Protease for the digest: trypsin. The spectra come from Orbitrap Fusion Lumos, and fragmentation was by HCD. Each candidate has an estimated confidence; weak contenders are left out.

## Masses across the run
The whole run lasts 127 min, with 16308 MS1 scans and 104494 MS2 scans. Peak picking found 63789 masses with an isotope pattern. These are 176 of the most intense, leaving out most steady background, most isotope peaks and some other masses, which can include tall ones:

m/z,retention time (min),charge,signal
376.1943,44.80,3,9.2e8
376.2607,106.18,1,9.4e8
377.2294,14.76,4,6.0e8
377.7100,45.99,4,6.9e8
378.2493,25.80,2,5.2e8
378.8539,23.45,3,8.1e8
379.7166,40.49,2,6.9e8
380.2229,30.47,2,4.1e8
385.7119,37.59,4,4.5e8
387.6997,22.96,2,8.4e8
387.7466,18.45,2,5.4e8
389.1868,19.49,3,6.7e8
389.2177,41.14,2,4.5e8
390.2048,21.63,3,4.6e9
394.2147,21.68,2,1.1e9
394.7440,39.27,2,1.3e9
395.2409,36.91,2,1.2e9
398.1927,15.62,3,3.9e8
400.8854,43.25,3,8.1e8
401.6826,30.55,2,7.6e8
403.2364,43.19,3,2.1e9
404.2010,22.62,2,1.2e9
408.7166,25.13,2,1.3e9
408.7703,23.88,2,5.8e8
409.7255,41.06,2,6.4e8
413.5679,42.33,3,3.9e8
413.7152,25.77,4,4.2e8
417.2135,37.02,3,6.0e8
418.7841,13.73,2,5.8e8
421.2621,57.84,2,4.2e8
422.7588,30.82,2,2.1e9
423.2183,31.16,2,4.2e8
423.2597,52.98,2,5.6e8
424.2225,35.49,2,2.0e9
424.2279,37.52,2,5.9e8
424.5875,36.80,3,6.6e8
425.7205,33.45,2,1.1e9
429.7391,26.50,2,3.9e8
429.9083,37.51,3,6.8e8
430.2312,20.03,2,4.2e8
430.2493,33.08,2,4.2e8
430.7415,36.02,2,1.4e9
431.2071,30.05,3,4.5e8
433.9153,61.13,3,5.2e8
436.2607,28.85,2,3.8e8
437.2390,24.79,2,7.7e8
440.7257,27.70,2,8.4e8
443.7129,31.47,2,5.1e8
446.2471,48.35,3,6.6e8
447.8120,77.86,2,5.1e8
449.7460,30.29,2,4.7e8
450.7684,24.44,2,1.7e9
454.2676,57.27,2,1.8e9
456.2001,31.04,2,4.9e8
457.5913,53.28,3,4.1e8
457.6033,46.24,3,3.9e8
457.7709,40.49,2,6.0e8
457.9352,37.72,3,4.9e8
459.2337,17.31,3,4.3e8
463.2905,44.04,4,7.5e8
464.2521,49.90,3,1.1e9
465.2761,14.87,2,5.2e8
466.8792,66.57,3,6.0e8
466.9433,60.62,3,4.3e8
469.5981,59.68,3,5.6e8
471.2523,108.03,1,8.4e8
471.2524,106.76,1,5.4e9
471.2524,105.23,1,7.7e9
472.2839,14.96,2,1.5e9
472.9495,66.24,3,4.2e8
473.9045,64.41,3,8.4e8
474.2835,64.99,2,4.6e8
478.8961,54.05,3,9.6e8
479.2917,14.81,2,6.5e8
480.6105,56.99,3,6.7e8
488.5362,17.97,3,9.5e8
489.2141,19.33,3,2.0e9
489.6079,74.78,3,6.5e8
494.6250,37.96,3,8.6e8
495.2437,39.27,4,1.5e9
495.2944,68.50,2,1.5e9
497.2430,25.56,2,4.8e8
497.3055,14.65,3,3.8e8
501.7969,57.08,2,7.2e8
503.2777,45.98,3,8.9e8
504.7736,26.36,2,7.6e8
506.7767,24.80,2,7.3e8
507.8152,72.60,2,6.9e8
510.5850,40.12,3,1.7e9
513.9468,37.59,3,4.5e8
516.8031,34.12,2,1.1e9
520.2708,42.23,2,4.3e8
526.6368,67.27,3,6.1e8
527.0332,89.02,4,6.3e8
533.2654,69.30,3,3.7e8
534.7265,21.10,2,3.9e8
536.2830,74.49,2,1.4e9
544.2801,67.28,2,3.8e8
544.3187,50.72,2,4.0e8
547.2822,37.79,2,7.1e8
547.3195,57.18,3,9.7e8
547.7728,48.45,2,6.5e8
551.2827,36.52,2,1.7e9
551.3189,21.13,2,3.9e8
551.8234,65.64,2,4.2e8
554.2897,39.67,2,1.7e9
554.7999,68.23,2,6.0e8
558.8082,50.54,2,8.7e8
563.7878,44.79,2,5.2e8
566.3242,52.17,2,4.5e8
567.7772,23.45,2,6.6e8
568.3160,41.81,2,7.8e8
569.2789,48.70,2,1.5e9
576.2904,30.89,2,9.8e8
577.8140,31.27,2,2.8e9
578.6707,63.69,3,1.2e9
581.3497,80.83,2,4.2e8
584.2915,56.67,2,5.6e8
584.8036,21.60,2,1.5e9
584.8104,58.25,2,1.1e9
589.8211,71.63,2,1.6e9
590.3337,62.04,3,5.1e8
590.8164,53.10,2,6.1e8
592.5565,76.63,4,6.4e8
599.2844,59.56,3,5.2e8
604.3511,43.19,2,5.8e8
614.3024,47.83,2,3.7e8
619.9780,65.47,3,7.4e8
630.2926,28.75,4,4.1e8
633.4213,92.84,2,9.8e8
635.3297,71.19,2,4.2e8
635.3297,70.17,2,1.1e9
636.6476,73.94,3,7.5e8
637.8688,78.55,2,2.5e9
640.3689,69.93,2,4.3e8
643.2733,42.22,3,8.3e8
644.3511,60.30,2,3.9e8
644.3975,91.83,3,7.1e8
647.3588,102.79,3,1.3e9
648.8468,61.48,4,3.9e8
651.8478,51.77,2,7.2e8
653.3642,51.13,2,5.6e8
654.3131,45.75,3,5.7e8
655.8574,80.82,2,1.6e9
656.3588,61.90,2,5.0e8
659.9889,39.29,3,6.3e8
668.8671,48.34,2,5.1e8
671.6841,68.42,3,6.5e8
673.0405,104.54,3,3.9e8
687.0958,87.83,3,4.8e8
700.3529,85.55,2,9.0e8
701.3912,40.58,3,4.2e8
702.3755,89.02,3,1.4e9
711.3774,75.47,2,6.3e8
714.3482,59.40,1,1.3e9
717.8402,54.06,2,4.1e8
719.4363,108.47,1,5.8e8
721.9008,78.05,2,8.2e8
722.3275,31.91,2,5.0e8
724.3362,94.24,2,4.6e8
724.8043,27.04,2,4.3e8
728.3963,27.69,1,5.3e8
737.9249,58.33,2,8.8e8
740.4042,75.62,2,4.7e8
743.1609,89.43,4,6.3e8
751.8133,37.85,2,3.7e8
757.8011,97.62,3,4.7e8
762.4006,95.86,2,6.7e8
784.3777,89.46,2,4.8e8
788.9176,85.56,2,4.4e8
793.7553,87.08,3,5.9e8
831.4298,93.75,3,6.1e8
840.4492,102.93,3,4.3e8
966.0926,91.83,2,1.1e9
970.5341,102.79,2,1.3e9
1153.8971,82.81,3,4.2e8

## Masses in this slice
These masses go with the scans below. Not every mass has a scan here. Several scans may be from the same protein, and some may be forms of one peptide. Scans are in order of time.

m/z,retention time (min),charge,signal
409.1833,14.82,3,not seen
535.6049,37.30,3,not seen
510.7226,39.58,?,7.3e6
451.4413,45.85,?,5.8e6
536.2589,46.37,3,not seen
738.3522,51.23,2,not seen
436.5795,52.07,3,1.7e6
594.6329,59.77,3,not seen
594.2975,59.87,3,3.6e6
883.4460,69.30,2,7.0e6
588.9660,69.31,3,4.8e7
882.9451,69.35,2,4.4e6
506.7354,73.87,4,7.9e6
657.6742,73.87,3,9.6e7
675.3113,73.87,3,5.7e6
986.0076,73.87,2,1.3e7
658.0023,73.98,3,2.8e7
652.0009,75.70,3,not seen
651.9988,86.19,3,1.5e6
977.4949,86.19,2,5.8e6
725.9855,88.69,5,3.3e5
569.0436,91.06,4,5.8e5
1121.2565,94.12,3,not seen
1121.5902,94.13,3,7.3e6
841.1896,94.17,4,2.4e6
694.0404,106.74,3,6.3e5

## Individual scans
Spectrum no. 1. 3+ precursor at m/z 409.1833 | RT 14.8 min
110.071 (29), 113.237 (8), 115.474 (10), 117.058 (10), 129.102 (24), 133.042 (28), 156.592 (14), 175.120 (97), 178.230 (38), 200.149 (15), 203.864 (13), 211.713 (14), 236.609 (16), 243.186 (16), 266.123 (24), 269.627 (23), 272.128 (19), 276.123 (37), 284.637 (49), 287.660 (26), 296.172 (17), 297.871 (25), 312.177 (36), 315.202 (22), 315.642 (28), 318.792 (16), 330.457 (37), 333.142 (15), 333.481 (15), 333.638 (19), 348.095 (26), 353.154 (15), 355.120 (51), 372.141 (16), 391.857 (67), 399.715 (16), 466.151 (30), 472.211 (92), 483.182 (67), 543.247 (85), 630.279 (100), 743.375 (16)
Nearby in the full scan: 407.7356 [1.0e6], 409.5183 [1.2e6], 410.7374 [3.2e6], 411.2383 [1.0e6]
Putative IDs:
1. C(+57.02)GHQISAC(+57.02)HR (99%)
Annotation: 630.279: y5 | 175.120: y1 | 472.211: y3 | 543.247: y4 | 483.182: b4 | 355.120: b3 | 312.177: y2 | 466.151: b4-NH3 | 110.071: H immonium | 315.642: y5++ | 133.042: a1 | 333.638: b6-NH3++ | 272.128: y4++ | 743.375: y6 | 236.609: y3++ | 333.142: b6-H2O++ | 156.592: y2++

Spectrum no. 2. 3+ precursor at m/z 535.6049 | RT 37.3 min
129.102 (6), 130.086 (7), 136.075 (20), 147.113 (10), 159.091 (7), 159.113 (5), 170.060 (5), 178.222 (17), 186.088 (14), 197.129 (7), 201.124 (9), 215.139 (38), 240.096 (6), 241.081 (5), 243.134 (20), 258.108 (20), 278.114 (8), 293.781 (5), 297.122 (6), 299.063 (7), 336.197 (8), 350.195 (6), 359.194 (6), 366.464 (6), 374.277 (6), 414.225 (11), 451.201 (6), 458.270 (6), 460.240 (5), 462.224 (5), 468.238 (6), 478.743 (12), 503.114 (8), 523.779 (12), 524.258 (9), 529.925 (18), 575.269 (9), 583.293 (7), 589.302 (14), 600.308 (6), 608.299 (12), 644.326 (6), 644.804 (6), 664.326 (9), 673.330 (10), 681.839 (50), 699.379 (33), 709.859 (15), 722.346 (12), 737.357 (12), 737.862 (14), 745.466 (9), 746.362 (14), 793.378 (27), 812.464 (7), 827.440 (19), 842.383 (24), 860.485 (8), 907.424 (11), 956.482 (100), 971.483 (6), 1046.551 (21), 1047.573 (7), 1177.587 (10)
Putative IDs:
1. LEGQMGEDGNSIKVK (99%)
Annotation: 681.839: y13++ | 215.139: a2 | 1046.551: y10 | 243.134: b2 | 529.925: precursor-NH3+++ | 737.862: y14-H2O++ M+1 | 746.362: y14++ | 589.302: y11++ | 737.357: y14-H2O++ | 523.779: y10++ | 147.113: y1 | 1177.587: y11 | 673.330: y13-NH3++ | 745.466: y7 | 860.485: y8 | 130.086: y1-NH3 | 644.326: y12-H2O++ | 374.277: y3 | 129.102: y1-H2O

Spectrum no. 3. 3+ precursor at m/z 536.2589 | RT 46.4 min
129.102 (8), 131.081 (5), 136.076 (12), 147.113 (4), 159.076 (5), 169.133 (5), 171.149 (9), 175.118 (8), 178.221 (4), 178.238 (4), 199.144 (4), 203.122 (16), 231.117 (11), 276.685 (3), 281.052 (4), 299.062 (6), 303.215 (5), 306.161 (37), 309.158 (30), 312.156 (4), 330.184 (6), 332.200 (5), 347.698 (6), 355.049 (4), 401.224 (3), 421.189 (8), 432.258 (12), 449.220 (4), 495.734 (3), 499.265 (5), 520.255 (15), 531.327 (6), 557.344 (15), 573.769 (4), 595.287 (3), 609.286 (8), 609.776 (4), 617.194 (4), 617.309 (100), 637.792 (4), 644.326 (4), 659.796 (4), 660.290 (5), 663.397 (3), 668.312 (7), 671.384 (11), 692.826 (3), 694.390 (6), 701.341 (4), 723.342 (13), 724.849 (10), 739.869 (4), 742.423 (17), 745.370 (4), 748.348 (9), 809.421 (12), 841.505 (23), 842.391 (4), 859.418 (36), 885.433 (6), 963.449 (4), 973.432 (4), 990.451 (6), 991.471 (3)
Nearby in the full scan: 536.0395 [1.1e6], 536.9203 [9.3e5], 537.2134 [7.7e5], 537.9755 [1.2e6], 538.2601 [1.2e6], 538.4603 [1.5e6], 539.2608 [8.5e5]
Putative IDs:
1. GTLDKETNMPVDMR (99%)
Annotation: 617.309: y5 | 306.161: y2 | 859.418: b8 | 309.158: y5++ | 520.255: y4 | 724.849: y12++ | 748.348: y6 | 421.189: y3 | 175.118: y1 | 668.312: y11++ | 990.451: b9 | 131.081: a2 | 159.076: b2 | 644.326: b6 | 312.156: internal PVD | 973.432: b9-NH3 | 745.370: b7 | 842.391: b8-NH3 | 659.796: y11-NH3++ | 963.449: y8 | 495.734: b9++

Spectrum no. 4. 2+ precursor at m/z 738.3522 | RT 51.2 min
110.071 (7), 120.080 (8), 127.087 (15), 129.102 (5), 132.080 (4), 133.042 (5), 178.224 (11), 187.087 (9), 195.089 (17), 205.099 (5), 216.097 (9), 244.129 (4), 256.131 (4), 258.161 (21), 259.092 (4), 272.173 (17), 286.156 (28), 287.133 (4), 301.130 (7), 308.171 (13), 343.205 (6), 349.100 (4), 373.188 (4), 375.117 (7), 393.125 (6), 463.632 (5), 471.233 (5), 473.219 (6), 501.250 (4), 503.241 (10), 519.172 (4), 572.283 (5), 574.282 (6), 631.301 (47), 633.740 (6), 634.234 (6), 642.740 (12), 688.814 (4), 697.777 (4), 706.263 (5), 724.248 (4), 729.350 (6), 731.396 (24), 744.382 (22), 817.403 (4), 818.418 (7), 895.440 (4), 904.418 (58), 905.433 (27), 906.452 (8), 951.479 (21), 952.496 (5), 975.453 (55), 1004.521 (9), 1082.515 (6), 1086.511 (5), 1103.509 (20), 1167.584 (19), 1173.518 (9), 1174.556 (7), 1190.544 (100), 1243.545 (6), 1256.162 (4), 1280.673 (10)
Putative IDs:
1. VWSQAC(+57.02)LGAC(+57.02)APR (99%)
Annotation: 1190.544: y11 | 904.418: y8 | 975.453: y9 | 631.301: y6 | 286.156: b2 | 744.382: y7 | 258.161: a2 | 1103.509: y10 | 272.173: y2 | 503.241: y4 | 216.097: internal SQ | 1173.518: y11-NH3 | 473.219: internal WSQA | 574.282: y5 | 343.205: y3 | 729.350: precursor-H2O++ | 133.042: C(cam) immonium | 572.283: b5 | 501.250: b4 | 373.188: b3 | 287.133: internal SQA | 688.814: y12++
Likely also present: MTC(+57.02)MGYPGTTLDK/2 at m/z 737.83, with 393.125: b3 | 731.396: y7 | 951.479: y9 | 1082.515: y10

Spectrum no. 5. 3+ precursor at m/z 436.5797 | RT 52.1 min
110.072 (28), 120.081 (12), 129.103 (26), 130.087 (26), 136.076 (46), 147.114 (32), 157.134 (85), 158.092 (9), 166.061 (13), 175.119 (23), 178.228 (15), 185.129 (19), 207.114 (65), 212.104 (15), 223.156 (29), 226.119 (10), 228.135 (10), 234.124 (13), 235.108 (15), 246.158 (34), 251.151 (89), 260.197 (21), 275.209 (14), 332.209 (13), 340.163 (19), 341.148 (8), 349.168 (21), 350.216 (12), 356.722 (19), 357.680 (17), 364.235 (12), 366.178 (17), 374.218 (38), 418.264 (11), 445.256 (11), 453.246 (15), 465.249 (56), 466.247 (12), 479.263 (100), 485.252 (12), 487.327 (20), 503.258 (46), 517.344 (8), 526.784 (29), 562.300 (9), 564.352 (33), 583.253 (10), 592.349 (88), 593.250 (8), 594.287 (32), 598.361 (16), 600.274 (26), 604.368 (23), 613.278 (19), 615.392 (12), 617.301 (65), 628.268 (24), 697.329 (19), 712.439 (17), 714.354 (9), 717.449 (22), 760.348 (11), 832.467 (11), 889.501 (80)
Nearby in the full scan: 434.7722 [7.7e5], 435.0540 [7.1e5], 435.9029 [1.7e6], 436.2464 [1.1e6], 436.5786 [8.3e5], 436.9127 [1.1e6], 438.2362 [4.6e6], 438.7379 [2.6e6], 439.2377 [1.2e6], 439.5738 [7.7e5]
Putative IDs:
1. ALAYGDISELKK (99%)
Annotation: 157.134: a2 | 889.501: y8 | 136.076: Y immonium | 147.114: y1 | 526.784: y9++ | 129.103: y1-H2O | 130.087: y1-NH3 | 604.368: y5 | 717.449: y6 | 185.129: b2 | 275.209: y2 | 832.467: y7 | 445.256: y8++ | 562.300: y10++ | 517.344: y4
Likely also present: IHIDLPNEQAR/3 at m/z 435.90, with 175.119: y1 | 246.158: y2 | 251.151: b2 | 364.235: b3 | 374.218: y3 | 479.263: b4 | 503.258: y4 | 592.349: b5 | 617.301: y5 | 714.354: y6

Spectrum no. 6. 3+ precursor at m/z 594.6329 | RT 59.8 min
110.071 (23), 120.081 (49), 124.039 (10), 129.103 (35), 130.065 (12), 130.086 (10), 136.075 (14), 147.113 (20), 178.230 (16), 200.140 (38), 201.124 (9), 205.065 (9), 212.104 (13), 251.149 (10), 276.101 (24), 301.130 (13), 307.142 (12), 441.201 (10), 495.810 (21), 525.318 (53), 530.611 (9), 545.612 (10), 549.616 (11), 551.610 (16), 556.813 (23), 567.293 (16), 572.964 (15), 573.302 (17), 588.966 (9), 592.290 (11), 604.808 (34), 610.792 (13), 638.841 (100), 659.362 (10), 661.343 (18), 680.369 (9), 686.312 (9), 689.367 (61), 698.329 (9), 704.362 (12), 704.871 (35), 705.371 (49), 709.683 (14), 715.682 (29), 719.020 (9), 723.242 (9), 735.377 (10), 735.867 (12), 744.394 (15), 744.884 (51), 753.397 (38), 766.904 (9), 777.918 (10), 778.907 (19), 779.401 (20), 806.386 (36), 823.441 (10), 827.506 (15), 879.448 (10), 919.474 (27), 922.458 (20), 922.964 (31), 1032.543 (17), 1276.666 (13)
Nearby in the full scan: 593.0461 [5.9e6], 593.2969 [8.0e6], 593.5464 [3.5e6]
Putative IDs:
1. AGM(+15.99)QTPFLIVDREC(+57.02)K selected as M+1 (99%)
Annotation: 638.841: y10++ | 689.367: y11++ | 744.884: y12-NH3++ | 120.081: F immonium | 753.397: y12++ | 806.386: y6 | 129.103: y1-H2O | 919.474: y7 | 276.101: b3 | 147.113: y1 | 573.302: precursor-CH4SO+++ M+1 | 1032.543: y8 | 551.610: y13+++ | 744.394: y12-H2O++ | 572.964: precursor-CH4SO+++ | 212.104: b3-CH4SO | 1276.666: y10 | 307.142: y2 | 592.290: y4 | 130.086: y1-NH3 | 680.369: y11-H2O++

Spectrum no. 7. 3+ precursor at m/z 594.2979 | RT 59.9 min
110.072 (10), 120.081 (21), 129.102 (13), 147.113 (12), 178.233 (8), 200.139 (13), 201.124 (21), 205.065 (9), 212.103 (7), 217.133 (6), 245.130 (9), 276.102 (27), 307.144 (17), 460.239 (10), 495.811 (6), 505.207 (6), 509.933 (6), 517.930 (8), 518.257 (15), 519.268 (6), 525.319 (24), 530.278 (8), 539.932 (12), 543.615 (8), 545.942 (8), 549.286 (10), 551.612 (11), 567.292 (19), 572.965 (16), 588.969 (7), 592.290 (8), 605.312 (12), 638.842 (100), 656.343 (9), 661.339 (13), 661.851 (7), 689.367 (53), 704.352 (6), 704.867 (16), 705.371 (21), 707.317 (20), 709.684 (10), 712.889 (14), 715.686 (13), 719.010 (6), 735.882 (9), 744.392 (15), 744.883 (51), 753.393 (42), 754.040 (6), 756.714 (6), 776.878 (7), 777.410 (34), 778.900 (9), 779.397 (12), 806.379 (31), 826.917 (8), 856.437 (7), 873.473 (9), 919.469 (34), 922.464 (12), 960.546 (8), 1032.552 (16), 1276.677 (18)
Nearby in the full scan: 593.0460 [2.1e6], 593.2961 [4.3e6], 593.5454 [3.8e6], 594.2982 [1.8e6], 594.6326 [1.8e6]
Putative IDs:
1. AGM(+15.99)QTPFLIVDREC(+57.02)K (99%)
Annotation: 638.842: y10++ | 689.367: y11++ | 744.883: y12-NH3++ | 753.393: y12++ | 919.469: y7 | 806.379: y6 | 276.102: b3 | 120.081: F immonium | 707.317: y5 | 1276.677: y10 | 307.144: y2 | 572.965: precursor-CH4SO+++ | 1032.552: y8 | 744.392: y12-H2O++ | 129.102: y1-H2O | 147.113: y1 | 551.612: y13+++ | 460.239: y7++ | 245.130: internal PF | 205.065: internal GM(+15.99) | 826.917: y13++ | 592.290: y4 | 212.103: b3-CH4SO | 217.133: internal PF-CO | 505.207: b5

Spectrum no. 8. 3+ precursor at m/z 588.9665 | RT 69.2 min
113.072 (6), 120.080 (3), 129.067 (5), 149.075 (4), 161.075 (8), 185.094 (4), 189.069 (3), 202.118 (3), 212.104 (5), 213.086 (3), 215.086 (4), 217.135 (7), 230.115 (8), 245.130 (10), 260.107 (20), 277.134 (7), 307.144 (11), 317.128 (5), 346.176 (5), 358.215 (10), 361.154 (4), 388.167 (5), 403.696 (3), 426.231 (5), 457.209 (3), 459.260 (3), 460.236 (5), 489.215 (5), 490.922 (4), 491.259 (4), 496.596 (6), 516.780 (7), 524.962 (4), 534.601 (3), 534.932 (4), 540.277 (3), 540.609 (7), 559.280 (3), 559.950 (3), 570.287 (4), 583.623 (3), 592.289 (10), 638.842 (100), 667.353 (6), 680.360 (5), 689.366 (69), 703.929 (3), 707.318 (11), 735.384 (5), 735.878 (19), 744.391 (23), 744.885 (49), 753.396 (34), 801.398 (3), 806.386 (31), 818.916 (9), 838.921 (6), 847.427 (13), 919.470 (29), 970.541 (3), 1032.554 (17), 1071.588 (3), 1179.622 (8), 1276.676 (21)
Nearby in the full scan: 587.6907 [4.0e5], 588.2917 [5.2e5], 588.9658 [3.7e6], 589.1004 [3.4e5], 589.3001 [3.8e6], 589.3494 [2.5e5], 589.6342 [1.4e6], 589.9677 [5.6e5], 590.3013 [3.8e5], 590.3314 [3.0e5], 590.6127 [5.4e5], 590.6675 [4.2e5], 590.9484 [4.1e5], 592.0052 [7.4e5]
Relative to scan 7, this peptide measures about 15.99 Da lighter. Shared peaks include scan 7's y6, y7, y7++, y8, y10, y10++, y11++ and y12++. Moved by the same mass, divided by the ion's charge: scan 7's b3 to 260.107, b5 to 489.215, y13++ to 818.916.
Putative IDs:
1. AGMQTPFLIVDREC(+57.02)K (99%)
Annotation: 638.842: y10++ | 689.366: y11++ | 744.885: y12-NH3++ | 753.396: y12++ | 806.386: y6 | 919.470: y7 | 744.391: y12-H2O++ | 1276.676: y10 | 260.107: b3 | 1032.554: y8 | 847.427: y14++ | 307.144: y2 | 707.318: y5 | 592.289: y4 | 245.130: internal PF | 358.215: internal PFL | 818.916: y13++ | 230.115: internal QT | 1179.622: y9 | 161.075: internal GM-CO | 516.780: y8++ | 217.135: internal PF-CO | 838.921: y14-NH3++ | 680.360: y11-H2O++ | 460.236: y7++ | 212.104: internal QT-H2O | 489.215: b5 | 129.067: b2 | 346.176: internal TPF | 388.167: b4 | 317.128: internal GMQ | 361.154: internal MQT | 202.118: internal QT-CO | 459.260: internal TPFL | 189.069: internal GM | 403.696: y6++ | 120.080: F immonium

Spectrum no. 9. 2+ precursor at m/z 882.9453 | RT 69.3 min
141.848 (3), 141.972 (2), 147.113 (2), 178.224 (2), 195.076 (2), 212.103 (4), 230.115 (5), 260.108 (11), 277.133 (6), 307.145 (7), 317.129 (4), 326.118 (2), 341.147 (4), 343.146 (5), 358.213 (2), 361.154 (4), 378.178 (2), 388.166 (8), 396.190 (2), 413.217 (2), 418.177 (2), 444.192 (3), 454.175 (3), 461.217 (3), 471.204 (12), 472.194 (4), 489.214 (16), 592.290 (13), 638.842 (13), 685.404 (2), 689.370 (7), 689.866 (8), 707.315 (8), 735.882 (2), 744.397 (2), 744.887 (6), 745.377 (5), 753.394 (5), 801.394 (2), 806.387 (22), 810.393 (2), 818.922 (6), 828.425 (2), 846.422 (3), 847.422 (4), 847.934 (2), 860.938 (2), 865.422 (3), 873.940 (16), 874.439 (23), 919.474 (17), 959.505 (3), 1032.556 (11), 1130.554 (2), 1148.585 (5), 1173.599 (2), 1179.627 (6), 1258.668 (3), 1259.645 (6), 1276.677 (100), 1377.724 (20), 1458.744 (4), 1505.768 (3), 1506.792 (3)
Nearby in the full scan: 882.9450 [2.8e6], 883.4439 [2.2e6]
The same neutral mass as scan 8, in a different charge state and at about the same time. The peaks in common include that scan's y8, y9, y10, y10++, y11++, y12++, y13++ and y14++.
Putative IDs:
1. AGMQTPFLIVDREC(+57.02)K (99%)
Annotation: 1276.677: y10 | 874.439: precursor-NH3++ | 806.387: y6 | 1377.724: y11 | 919.474: y7 | 873.940: precursor-H2O++ | 489.214: b5 | 638.842: y10++ | 592.290: y4 | 471.204: b5-H2O | 260.108: b3 | 1032.556: y8 | 707.315: y5 | 689.866: y11++ M+1 | 388.166: b4 | 307.145: y2 | 689.370: y11++ | 1179.627: y9 | 818.922: y13++ | 1259.645: y10-NH3 | 744.887: y12-NH3++ | 343.146: internal MQT-H2O | 230.115: internal QT | 753.394: y12++ | 317.129: internal GMQ | 472.194: b5-NH3 | 361.154: internal MQT | 212.103: internal QT-H2O | 847.422: y14++ | 1458.744: b13 | 846.422: b8 | 1258.668: y10-H2O | 959.505: b9 | 461.217: a5 | 1505.768: y12 | 1173.599: b11 | 358.213: internal PFL | 744.397: y12-H2O++ | 418.177: y3-H2O | 147.113: y1

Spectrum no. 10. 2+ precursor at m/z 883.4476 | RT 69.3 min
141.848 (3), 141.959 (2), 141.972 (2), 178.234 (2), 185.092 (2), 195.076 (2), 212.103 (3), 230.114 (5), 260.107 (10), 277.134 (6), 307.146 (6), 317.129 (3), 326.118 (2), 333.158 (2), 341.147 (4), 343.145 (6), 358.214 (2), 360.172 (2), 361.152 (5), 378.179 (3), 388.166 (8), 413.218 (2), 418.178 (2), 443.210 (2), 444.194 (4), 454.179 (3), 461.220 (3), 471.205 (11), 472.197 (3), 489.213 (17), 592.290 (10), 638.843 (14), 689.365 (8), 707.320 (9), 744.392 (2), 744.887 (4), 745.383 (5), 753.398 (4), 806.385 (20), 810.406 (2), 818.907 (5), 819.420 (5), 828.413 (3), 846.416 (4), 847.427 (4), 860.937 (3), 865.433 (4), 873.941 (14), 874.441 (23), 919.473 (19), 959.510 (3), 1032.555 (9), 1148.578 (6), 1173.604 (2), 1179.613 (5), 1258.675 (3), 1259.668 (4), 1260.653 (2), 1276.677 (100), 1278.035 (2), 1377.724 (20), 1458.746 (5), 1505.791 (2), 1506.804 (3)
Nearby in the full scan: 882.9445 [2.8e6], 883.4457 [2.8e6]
Putative IDs:
1. AGMQTPFLIVDREC(+57.02)K selected as M+1 (99%)
Annotation: 1276.677: y10 | 874.441: precursor-NH3++ | 1377.724: y11 | 806.385: y6 | 919.473: y7 | 489.213: b5 | 638.843: y10++ | 873.941: precursor-H2O++ | 471.205: b5-H2O | 260.107: b3 | 592.290: y4 | 1032.555: y8 | 707.320: y5 | 388.166: b4 | 689.365: y11++ | 343.145: internal MQT-H2O | 307.146: y2 | 1179.613: y9 | 818.907: y13++ | 745.383: y12-NH3++ M+1 | 361.152: internal MQT | 1458.746: b13 | 230.114: internal QT | 847.427: y14++ | 744.887: y12-NH3++ | 753.398: y12++ | 1259.668: y10-NH3 | 846.416: b8 | 212.103: internal QT-H2O | 317.129: internal GMQ | 461.220: a5 | 959.510: b9 | 828.413: b8-H2O | 1258.675: y10-H2O | 1506.804: y12 M+1 | 810.406: y13-NH3++ | 1505.791: y12 | 418.178: y3-H2O | 744.392: y12-H2O++ | 358.214: internal PFL | 360.172: a4 | 1173.604: b11

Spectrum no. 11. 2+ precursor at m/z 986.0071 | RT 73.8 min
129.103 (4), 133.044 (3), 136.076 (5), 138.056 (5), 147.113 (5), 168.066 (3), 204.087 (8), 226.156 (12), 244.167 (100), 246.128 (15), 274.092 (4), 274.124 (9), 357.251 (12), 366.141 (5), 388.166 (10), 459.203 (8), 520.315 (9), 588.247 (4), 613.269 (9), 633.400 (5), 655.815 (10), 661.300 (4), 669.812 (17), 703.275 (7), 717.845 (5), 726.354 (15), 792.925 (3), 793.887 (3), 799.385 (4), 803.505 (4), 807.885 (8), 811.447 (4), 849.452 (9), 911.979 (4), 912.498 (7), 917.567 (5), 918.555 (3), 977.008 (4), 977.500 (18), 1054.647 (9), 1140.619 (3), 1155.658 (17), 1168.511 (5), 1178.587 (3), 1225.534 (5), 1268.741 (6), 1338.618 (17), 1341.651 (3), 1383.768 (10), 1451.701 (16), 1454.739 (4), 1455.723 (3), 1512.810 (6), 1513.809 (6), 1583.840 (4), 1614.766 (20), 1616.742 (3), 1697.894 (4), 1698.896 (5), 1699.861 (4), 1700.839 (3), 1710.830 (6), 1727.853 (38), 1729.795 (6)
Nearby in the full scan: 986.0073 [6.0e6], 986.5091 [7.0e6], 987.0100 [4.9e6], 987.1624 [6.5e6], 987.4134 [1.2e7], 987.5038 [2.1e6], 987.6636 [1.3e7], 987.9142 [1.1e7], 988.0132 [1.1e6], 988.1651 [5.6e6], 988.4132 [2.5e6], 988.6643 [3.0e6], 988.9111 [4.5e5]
Putative IDs:
1. C(+57.02)INAEDITHNGIIYIPK (99%)
Annotation: 244.167: y2 | 1727.853: b15 | 1614.766: b14 | 977.500: precursor-NH3++ | 1338.618: b12 | 669.812: b12++ | 1155.658: y10 | 1451.701: b13 | 246.128: a2 | 726.354: b13++ | 226.156: y2-H2O | 357.251: y3 | 388.166: b3 | 1383.768: y12 | 520.315: y4 | 849.452: y15++ | 613.269: b11++ | 274.124: b2 | 807.885: b14++ | 459.203: b4 | 703.275: b6 | 1513.809: y13 M+1 | 1268.741: y11 | 1512.810: y13 | 1710.830: b15-NH3 | 1168.511: b10 | 136.076: Y immonium | 1698.896: y15 M+1 | 633.400: y5 | 717.845: b13-NH3++ | 1225.534: b11 | 147.113: y1 | 977.008: precursor-H2O++ | 129.103: y1-H2O | 588.247: b5 | 803.505: y7 | 1697.894: y15 | 1699.861: a15 | 661.300: b12-NH3++ | 1583.840: y14 | 133.044: a1

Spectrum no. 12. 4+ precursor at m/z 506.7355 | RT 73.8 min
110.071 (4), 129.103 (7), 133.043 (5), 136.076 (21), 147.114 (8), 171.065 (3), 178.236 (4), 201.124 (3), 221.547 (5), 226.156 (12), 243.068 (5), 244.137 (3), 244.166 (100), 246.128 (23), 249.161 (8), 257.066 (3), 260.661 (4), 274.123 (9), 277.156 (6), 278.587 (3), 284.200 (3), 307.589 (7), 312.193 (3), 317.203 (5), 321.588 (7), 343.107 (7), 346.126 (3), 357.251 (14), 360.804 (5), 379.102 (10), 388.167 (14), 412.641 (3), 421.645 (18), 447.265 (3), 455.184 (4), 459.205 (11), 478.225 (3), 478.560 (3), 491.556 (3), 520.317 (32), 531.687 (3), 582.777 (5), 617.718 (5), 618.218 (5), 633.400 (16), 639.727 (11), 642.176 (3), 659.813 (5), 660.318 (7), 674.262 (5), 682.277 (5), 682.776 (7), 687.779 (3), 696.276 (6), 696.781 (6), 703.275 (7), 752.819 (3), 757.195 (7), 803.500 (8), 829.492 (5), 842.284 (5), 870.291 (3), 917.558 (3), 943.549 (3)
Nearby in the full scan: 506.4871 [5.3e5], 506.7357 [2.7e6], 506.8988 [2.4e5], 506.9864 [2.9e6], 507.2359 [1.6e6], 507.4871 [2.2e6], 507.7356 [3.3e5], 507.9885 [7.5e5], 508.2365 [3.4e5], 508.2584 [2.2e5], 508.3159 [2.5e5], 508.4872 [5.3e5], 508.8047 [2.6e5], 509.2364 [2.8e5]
Compared with scan 11, the neutral mass is about 52.91 Da heavier. Shared peaks include scan 11's b3, b4, y1, y2, y3, y4, y5 and y7. Moved by the same mass, divided by the ion's charge: that scan's b11++ to 639.727, b12++ to 696.276, b13++ to 752.819.
Putative IDs:
1. C(+57.02)INAEDITHNGIIYIPK with an iron(III) ion in place of three protons (+52.911 Da) (unlocalised) (90%)
Annotation: 244.166: y2 | 520.317: y4 | 246.128: a2 | 136.076: Y immonium | 633.400: y5 | 357.251: y3 | 388.167: b3 | 226.156: y2-H2O | 639.727: b11++ | 459.205: b4 | 274.123: b2 | 803.500: y7 | 147.114: y1 | 249.161: internal IY-CO | 129.103: y1-H2O | 277.156: internal IY | 696.781: b12++ M+1 | 696.276: b12++ | 317.203: y5++ | 133.043: a1 | 110.071: H immonium | 260.661: y4++ | 447.265: internal GIIY | 284.200: internal GII | 752.819: b13++ | 917.558: y8

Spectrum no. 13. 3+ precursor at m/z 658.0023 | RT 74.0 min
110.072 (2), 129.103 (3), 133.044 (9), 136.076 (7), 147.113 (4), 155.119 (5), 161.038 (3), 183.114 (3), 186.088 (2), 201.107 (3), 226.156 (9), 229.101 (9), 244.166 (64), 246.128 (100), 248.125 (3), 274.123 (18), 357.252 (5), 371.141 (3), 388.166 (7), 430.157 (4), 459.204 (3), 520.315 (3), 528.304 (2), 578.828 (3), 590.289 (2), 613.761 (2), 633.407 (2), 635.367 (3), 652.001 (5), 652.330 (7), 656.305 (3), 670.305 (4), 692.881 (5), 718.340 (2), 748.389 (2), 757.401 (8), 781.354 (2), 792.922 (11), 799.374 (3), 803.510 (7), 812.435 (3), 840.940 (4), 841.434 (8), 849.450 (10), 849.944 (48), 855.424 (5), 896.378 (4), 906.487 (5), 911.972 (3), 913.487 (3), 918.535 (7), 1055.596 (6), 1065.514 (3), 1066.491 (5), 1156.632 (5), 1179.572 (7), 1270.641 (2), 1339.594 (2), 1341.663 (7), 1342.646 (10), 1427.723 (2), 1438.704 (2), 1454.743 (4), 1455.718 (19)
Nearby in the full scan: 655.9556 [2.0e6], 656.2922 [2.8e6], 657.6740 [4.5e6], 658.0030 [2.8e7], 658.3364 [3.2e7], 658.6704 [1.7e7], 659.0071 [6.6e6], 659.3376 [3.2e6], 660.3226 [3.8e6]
Compared with scan 11, the neutral mass is about 0.99 Da heavier. The peaks in common include that scan's b3, b4, y1, y2, y3, y4, y5 and y7. Shifted by that mass, divided by the ion's charge: that scan's b11++ to 613.761, b12 to 1339.594, b12++ to 670.305, y10 to 1156.632, y15++ to 849.944.
Putative IDs:
1. C(+57.02)INAEDITHN(+0.98)GIIYIPK (99%)
Annotation: 246.128: a2 | 244.166: y2 | 849.944: y15++ | 274.123: b2 | 792.922: y14++ | 226.156: y2-H2O | 133.044: a1 | 757.401: y13++ | 841.434: y15-NH3++ | 918.535: y8 | 388.166: b3 | 803.510: y7 | 652.330: precursor-NH3+++ | 136.076: Y immonium | 1055.596: y9 | 1156.632: y10 | 692.881: y12++ | 652.001: precursor-H2O+++ | 906.487: y16++ | 357.252: y3 | 840.940: y15-H2O++ | 430.157: internal NAED | 670.305: b12++ | 147.113: y1 | 129.103: y1-H2O | 799.374: b14-H2O++ | 578.828: y10++ | 635.367: y11++ | 520.315: y4 | 459.204: b4 | 371.141: b3-NH3 | 528.304: y9++ | 110.072: H immonium | 633.407: y5 | 186.088: internal NA | 613.761: b11++ | 748.389: y13-H2O++ | 718.340: b13-NH3++ | 1339.594: b12

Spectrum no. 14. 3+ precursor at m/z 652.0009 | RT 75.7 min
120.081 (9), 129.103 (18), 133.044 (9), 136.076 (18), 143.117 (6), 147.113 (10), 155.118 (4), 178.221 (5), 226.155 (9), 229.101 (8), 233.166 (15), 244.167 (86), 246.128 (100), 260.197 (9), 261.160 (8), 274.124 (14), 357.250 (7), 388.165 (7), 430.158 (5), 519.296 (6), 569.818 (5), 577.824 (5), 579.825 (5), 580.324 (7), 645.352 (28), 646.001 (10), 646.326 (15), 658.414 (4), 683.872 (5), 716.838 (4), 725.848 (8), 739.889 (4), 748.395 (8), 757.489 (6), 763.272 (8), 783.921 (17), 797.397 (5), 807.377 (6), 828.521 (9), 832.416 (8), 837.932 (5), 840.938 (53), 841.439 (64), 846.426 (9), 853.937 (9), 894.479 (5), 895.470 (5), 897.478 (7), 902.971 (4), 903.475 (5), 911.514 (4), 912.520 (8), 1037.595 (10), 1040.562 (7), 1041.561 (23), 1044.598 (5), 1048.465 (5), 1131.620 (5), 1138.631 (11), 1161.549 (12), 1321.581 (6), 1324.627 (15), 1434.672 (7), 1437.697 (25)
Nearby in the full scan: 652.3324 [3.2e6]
Relative to scan 11, this peptide measures about 17.02 Da lighter. Shared peaks include scan 11's b2, b3, y1, y2 and y3. Shifted by that mass, divided by the ion's charge: scan 11's b12 to 1321.581, b13 to 1434.672, y10 to 1138.631, y15++ to 840.938.
Putative IDs:
1. C(+57.02)INAEDITHN(-17.03)GIIYIPK (70%)
Annotation: 246.128: a2 | 244.167: y2 | 841.439: y15++ M+1 | 840.938: y15++ | 136.076: Y immonium | 129.103: y1-H2O | 783.921: y14++ | 646.326: precursor-NH3+++ | 274.124: b2 | 1138.631: y10 | 1037.595: y9 | 646.001: precursor-H2O+++ | 147.113: y1 | 226.155: y2-H2O | 133.044: a1 | 832.416: y15-NH3++ | 748.395: y13++ | 897.478: y16++ | 388.165: b3 | 357.250: y3 | 1434.672: b13 | 519.296: y9++ | 1321.581: b12 | 430.158: internal NAED | 569.818: y10++ | 683.872: y12++ | 739.889: y13-NH3++

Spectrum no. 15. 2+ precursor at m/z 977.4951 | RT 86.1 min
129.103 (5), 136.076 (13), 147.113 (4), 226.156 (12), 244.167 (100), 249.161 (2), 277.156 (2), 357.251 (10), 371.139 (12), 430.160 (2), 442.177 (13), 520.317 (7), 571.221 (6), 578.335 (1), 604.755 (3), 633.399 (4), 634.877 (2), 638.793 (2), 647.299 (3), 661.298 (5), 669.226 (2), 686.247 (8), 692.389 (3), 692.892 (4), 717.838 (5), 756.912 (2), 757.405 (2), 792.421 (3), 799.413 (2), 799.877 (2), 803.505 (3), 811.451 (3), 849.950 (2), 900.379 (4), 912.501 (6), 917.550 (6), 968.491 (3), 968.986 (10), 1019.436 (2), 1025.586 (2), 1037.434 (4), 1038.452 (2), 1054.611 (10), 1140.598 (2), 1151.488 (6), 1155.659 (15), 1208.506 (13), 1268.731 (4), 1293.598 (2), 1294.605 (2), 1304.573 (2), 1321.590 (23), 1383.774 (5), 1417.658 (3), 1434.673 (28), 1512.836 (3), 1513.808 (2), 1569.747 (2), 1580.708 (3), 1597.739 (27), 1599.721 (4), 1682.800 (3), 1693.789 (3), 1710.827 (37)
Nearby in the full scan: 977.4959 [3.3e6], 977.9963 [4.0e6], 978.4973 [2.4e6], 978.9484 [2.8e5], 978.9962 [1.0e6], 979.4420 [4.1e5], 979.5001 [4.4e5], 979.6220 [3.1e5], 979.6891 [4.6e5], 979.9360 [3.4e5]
Relative to scan 11, this peptide measures about 17.02 Da lighter. The peaks in common include scan 11's y2, y3, y4, y5, y7, y10, y11 and y12. Shifted by that mass: that scan's b3 to 371.139, b4 to 442.177, b5 to 571.221, b6 to 686.247, b10 to 1151.488.
Putative IDs:
1. C(+39.99)INAEDITHNGIIYIPK (70%)
Annotation: 244.167: y2 | 1710.827: b15 | 1434.673: b13 | 1597.739: b14 | 1321.590: b12 | 1155.659: y10 | 442.177: b4 | 136.076: Y immonium | 1208.506: b11 | 226.156: y2-H2O | 371.139: b3 | 1054.611: y9 | 357.251: y3 | 968.986: precursor-NH3++ | 686.247: b6 | 520.317: y4 | 571.221: b5 | 1151.488: b10 | 917.550: y8 | 1383.774: y12 | 661.298: b12++ | 717.838: b13++ | 129.103: y1-H2O | 633.399: y5 | 147.113: y1 | 1037.434: b9 | 1268.731: y11 | 900.379: b8 | 692.892: y12++ M+1 | 604.755: b11++ | 968.491: precursor-H2O++ | 803.505: y7 | 1693.789: b15-NH3 | 692.389: y12++ | 1580.708: b14-NH3 | 792.421: y14++ | 1417.658: b13-NH3 | 1019.436: b9-H2O | 634.877: y11++ | 249.161: internal IY-CO | 1294.605: a12 M+1 | 1569.747: a14 | 756.912: y13++ | 1293.598: a12 | 1304.573: b12-NH3 | 669.226: b6-NH3 | 277.156: internal IY | 430.160: internal NAED | 578.335: y10++

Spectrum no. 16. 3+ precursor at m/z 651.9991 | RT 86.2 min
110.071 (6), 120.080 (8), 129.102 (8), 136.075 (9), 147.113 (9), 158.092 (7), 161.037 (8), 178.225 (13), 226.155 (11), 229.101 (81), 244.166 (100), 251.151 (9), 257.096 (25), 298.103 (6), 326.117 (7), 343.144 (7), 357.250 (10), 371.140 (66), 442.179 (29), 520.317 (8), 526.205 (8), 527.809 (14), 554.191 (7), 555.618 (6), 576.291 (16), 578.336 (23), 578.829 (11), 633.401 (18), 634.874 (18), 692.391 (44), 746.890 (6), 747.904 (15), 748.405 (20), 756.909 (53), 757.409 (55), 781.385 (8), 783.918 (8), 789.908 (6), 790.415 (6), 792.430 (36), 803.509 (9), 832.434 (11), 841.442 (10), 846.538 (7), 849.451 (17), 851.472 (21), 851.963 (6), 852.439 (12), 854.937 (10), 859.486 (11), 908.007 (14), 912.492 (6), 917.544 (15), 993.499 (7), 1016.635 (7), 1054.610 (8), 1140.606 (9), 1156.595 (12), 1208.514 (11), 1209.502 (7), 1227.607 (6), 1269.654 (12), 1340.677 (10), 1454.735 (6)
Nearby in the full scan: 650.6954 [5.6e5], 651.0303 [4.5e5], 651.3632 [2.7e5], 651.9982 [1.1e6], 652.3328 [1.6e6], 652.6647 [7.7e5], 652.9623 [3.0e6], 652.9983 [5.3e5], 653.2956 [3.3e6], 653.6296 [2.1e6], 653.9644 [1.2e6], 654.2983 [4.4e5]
Compared with scan 11, this peptide measures about 17.02 Da lighter. The peaks in common include scan 11's y1, y2, y3, y4, y5, y7 and y15++. Moved by the same mass: that scan's b2 to 257.096, b3 to 371.140, b4 to 442.179, b11 to 1208.514.
Putative IDs:
1. C(+39.99)INAEDITHNGIIYIPK (75%)
Annotation: 244.166: y2 | 229.101: a2 | 371.140: b3 | 757.409: y13++ M+1 | 756.909: y13++ | 692.391: y12++ | 792.430: y14++ | 442.179: b4 | 257.096: b2 | 578.336: y10++ | 748.405: y13-NH3++ | 633.401: y5 | 634.874: y11++ | 849.451: y15++ | 747.904: y13-H2O++ | 917.544: y8 | 527.809: y9++ | 1208.514: b11 | 226.155: y2-H2O | 357.250: y3 | 803.509: y7 | 147.113: y1 | 136.075: Y immonium | 1054.610: y9 | 783.918: y14-NH3++ | 520.317: y4 | 129.102: y1-H2O | 554.191: b5-NH3 | 343.144: a3 | 110.071: H immonium

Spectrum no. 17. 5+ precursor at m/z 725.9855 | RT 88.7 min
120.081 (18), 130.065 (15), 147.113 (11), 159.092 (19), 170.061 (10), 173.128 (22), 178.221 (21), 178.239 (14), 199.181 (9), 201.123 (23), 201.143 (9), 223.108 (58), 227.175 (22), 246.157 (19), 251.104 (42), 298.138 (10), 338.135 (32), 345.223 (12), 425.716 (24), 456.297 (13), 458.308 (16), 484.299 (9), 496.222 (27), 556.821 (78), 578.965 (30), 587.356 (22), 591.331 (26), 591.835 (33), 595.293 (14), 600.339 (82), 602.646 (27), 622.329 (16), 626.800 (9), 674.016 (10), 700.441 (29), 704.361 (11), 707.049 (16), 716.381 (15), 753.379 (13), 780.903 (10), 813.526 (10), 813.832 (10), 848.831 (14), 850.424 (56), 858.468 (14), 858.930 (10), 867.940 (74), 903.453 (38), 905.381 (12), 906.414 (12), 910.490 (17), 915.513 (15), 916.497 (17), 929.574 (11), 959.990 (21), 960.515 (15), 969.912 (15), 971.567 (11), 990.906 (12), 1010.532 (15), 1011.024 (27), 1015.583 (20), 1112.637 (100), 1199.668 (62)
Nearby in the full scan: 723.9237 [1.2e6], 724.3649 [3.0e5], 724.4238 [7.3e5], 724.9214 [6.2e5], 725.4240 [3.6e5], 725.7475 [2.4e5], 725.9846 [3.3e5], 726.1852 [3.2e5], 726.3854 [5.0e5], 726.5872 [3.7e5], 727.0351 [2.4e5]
Putative IDs:
1. LLAWPDDVPEAVTVVTIAPDFHGVHHGYITNLK selected as M+1 (90%)
Annotation: 867.940: y15++ | 903.453: y16++ | 591.835: y10++ M+1 | 578.965: y15+++ | 602.646: y16+++ | 591.331: y10++ | 227.175: b2 | 959.990: y17++ | 159.092: W immonium | 120.081: F immonium | 707.049: y19+++ | 1010.532: y18++ | 753.379: y13-NH3++ | 456.297: a4 | 147.113: y1 | 674.016: y18+++ | 858.930: y15-H2O++ | 484.299: b4 | 199.181: a2

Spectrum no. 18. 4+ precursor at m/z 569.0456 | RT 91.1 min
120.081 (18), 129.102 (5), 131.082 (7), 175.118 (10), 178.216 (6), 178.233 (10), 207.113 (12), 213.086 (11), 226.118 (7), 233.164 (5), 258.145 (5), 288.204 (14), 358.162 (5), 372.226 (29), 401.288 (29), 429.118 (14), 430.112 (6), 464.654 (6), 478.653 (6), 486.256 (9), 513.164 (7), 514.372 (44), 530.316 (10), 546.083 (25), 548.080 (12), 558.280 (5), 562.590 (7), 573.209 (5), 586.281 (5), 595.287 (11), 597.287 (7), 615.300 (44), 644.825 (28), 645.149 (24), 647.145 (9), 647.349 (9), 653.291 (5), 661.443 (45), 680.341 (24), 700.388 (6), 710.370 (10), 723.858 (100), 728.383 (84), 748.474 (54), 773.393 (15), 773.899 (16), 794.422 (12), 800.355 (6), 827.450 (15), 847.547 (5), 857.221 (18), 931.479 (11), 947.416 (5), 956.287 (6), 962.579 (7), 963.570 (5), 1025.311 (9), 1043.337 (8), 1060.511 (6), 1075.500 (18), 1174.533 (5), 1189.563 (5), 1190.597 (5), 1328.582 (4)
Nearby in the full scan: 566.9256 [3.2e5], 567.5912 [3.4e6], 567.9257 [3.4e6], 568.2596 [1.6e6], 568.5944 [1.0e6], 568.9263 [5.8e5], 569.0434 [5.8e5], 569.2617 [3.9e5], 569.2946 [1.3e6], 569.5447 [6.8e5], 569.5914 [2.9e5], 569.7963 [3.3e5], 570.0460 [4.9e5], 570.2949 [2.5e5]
Putative IDs:
1. KELDELVSAVEEHFFQPQK (99%)
Annotation: 723.858: y12++ | 728.383: b6 | 615.300: b5 | 372.226: y3 | 644.825: y10++ | 680.341: y11++ | 120.081: F immonium | 773.899: y13++ M+1 | 827.450: b7 | 773.393: y13++ | 794.422: y6 | 931.479: y7 | 595.287: y9++ | 710.370: b6-H2O | 486.256: b4 | 647.349: y5 | 226.118: internal QP | 597.287: b5-H2O | 1060.511: y8 | 700.388: a6 | 1189.563: y9 | 586.281: y9-H2O++ | 358.162: internal ELD | 129.102: y1-H2O | 258.145: b2

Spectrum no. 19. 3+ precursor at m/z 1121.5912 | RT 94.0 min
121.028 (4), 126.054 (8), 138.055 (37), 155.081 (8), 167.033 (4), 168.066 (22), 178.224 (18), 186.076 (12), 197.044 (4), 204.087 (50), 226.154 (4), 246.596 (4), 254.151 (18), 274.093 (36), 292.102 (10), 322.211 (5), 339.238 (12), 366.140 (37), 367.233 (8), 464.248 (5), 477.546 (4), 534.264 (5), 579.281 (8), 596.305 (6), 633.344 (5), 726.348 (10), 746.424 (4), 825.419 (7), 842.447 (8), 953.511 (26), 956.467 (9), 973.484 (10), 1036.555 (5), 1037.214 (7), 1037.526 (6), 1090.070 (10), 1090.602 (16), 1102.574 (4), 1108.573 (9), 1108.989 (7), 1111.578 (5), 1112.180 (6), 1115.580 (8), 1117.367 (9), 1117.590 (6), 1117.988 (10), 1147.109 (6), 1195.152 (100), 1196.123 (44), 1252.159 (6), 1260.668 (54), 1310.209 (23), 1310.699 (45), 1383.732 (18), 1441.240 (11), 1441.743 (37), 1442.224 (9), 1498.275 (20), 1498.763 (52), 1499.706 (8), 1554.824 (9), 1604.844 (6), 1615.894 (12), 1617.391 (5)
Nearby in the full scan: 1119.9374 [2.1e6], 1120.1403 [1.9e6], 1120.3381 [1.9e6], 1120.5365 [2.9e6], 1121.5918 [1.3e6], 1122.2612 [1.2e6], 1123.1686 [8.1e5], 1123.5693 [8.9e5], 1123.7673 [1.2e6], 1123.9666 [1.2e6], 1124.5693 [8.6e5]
Putative IDs:
1. GPVLNDFVMPIC(+57.02)LPQRPPEEGAVVIVSGWGK selected as M+1 (90%)
Annotation: 1195.152: y22++ | 1260.668: y23++ | 1310.699: y24++ M+1 | 1441.743: y26++ M+1 | 953.511: y18++ | 1310.209: y24++ | 1498.275: y27++ | 254.151: b3 | 1383.732: y25++ | 339.238: a4 | 1441.240: y26++ | 1090.070: y20++ | 973.484: b9 | 726.348: b7-NH3 | 956.467: b9-NH3 | 1554.824: y28++ | 155.081: b2 | 842.447: b8 | 367.233: b4 | 579.281: b6-NH3 | 1115.580: precursor-NH3+++ | 825.419: b8-NH3 | 596.305: b6 | 1252.159: y23-NH3++ | 633.344: y6 | 464.248: b5-NH3 | 534.264: y5 | 746.424: y7 | 226.154: a3

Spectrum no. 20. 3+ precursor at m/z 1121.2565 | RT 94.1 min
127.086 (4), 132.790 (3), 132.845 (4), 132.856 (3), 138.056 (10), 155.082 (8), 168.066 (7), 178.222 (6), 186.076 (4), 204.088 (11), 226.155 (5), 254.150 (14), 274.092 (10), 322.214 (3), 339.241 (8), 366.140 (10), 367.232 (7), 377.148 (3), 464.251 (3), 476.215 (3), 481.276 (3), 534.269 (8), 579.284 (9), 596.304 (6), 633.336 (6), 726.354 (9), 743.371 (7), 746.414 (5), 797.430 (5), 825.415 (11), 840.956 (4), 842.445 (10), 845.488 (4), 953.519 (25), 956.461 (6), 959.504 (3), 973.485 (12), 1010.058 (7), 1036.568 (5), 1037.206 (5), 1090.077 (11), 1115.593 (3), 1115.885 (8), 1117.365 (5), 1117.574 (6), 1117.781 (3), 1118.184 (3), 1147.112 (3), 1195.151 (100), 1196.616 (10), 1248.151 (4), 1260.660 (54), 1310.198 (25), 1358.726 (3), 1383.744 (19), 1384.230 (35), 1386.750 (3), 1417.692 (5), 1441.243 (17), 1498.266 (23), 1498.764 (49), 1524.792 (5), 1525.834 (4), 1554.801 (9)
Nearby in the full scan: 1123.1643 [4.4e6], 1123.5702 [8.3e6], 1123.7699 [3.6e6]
Putative IDs:
1. GPVLNDFVMPIC(+57.02)LPQRPPEEGAVVIVSGWGK (99%)
Annotation: 1195.151: y22++ | 1260.660: y23++ | 1498.764: y27++ M+1 | 1310.198: y24++ | 953.519: y18++ | 1498.266: y27++ | 1383.744: y25++ | 1441.243: y26++ | 254.150: b3 | 973.485: b9 | 825.415: b8-NH3 | 1090.077: y20++ | 842.445: b8 | 726.354: b7-NH3 | 1554.801: y28++ | 579.284: b6-NH3 | 534.269: y5 | 339.241: a4 | 155.082: b2 | 367.232: b4 | 1010.058: y19++ | 743.371: b7 | 596.304: b6 | 956.461: b9-NH3 | 633.336: y6 | 1524.792: y15 | 746.414: y7 | 226.155: a3 | 127.086: a2 | 840.956: y16++ | 845.488: y8 | 1115.593: precursor-NH3+++ | 959.504: b17-NH3++ | 464.251: b5-NH3 | 377.148: internal NDF | 481.276: b5 | 476.215: internal NDFV

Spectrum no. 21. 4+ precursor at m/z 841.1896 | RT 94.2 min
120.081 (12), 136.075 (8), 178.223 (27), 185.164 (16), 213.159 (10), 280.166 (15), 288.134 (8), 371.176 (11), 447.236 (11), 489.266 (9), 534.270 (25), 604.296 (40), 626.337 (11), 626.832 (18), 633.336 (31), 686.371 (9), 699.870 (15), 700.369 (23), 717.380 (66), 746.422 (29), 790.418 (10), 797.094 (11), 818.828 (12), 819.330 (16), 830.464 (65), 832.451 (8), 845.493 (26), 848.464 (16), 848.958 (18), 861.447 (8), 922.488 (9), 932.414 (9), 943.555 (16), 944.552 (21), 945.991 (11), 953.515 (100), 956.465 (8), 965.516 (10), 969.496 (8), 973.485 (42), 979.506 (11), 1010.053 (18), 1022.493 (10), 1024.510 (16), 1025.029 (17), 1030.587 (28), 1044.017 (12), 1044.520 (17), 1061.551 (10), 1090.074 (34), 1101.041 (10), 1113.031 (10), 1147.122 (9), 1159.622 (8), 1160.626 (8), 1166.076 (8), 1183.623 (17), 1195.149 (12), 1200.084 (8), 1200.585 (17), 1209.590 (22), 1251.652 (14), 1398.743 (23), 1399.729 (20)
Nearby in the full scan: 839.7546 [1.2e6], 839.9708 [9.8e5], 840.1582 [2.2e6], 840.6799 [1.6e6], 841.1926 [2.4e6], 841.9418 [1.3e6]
The same neutral mass as scan 20, in a different charge state and at about the same time. Recurring here: that scan's y5, y6, y7, y8, y18++, y19++, y20++ and y22++.
Putative IDs:
1. GPVLNDFVMPIC(+57.02)LPQRPPEEGAVVIVSGWGK (90%)
Annotation: 953.515: y18++ | 973.485: b9 | 1090.074: y20++ | 633.336: y6 | 746.422: y7 | 845.493: y8 | 534.270: y5 | 1209.590: b22++ | 944.552: y9 | 1010.053: y19++ | 1183.623: b11 | 1200.585: b22-H2O++ | 1251.652: y23-H2O++ | 120.081: F immonium | 1195.149: y22++ | 447.236: y4 | 797.094: y22+++ | 371.176: internal PIC(+57.02) | 832.451: y16-NH3++ | 956.465: b9-NH3
Likely also present: LKDVDKEFYLFPTVFDENESLLLDDNIK/4 at m/z 840.68, with 489.266: y4 | 604.296: y5 | 717.380: y6 | 830.464: y7 | 943.555: y8 | 1030.587: y9 | 1159.622: y10 | 1398.743: b11

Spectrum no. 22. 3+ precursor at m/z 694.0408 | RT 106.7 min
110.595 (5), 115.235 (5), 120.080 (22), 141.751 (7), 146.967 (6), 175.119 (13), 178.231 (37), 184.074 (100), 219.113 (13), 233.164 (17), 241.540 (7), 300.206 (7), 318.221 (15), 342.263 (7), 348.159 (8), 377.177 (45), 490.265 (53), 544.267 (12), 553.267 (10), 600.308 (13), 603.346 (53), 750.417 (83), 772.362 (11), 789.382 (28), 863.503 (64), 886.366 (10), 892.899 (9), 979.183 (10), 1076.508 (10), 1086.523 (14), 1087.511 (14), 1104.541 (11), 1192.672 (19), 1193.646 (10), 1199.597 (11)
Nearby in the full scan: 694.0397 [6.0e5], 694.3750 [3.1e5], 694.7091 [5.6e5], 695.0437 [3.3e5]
Putative IDs:
1. FAEVENVVDTILFLLSDR (99%)
Annotation: 750.417: y6 | 863.503: y7 | 490.265: y4 | 603.346: y5 | 377.177: y3 | 789.382: b7 | 120.080: F immonium | 1192.672: y10 | 1086.523: b10-H2O | 1087.511: b10-NH3 | 175.119: y1 | 219.113: b2 | 772.362: b7-NH3 | 1199.597: b11-H2O | 1104.541: b10 | 348.159: b3

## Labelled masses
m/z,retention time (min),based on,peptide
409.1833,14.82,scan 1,C(+57.02)GHQISAC(+57.02)HR
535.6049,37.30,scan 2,LEGQMGEDGNSIKVK
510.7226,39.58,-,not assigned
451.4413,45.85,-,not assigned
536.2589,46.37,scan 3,GTLDKETNMPVDMR
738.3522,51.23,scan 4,VWSQAC(+57.02)LGAC(+57.02)APR
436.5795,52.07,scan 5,ALAYGDISELKK
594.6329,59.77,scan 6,AGM(+15.99)QTPFLIVDREC(+57.02)K selected as M+1
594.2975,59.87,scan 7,AGM(+15.99)QTPFLIVDREC(+57.02)K
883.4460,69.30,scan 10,AGMQTPFLIVDREC(+57.02)K selected as M+1
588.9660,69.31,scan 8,AGMQTPFLIVDREC(+57.02)K
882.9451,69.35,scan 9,AGMQTPFLIVDREC(+57.02)K
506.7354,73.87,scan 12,C(+57.02)INAEDITHNGIIYIPK with an iron(III) ion in place of three protons (+52.911 Da); the site is not settled
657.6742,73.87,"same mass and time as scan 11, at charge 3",C(+57.02)INAEDITHNGIIYIPK
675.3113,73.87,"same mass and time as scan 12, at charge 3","C(+57.02)INAEDITHNGIIYIPK plus an iron(III) ion in place of three protons (+52.911 Da), site not determined"
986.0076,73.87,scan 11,C(+57.02)INAEDITHNGIIYIPK
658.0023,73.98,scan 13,C(+57.02)INAEDITHN(+0.98)GIIYIPK
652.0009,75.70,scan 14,C(+57.02)INAEDITHN(-17.03)GIIYIPK (uncertain)
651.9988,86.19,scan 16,C(+39.99)INAEDITHNGIIYIPK (uncertain)
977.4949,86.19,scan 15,C(+39.99)INAEDITHNGIIYIPK (uncertain)
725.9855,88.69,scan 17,LLAWPDDVPEAVTVVTIAPDFHGVHHGYITNLK selected as M+1
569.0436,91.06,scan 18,KELDELVSAVEEHFFQPQK
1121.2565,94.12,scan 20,GPVLNDFVMPIC(+57.02)LPQRPPEEGAVVIVSGWGK
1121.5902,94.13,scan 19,GPVLNDFVMPIC(+57.02)LPQRPPEEGAVVIVSGWGK selected as M+1
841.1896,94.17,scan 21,GPVLNDFVMPIC(+57.02)LPQRPPEEGAVVIVSGWGK
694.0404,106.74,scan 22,FAEVENVVDTILFLLSDR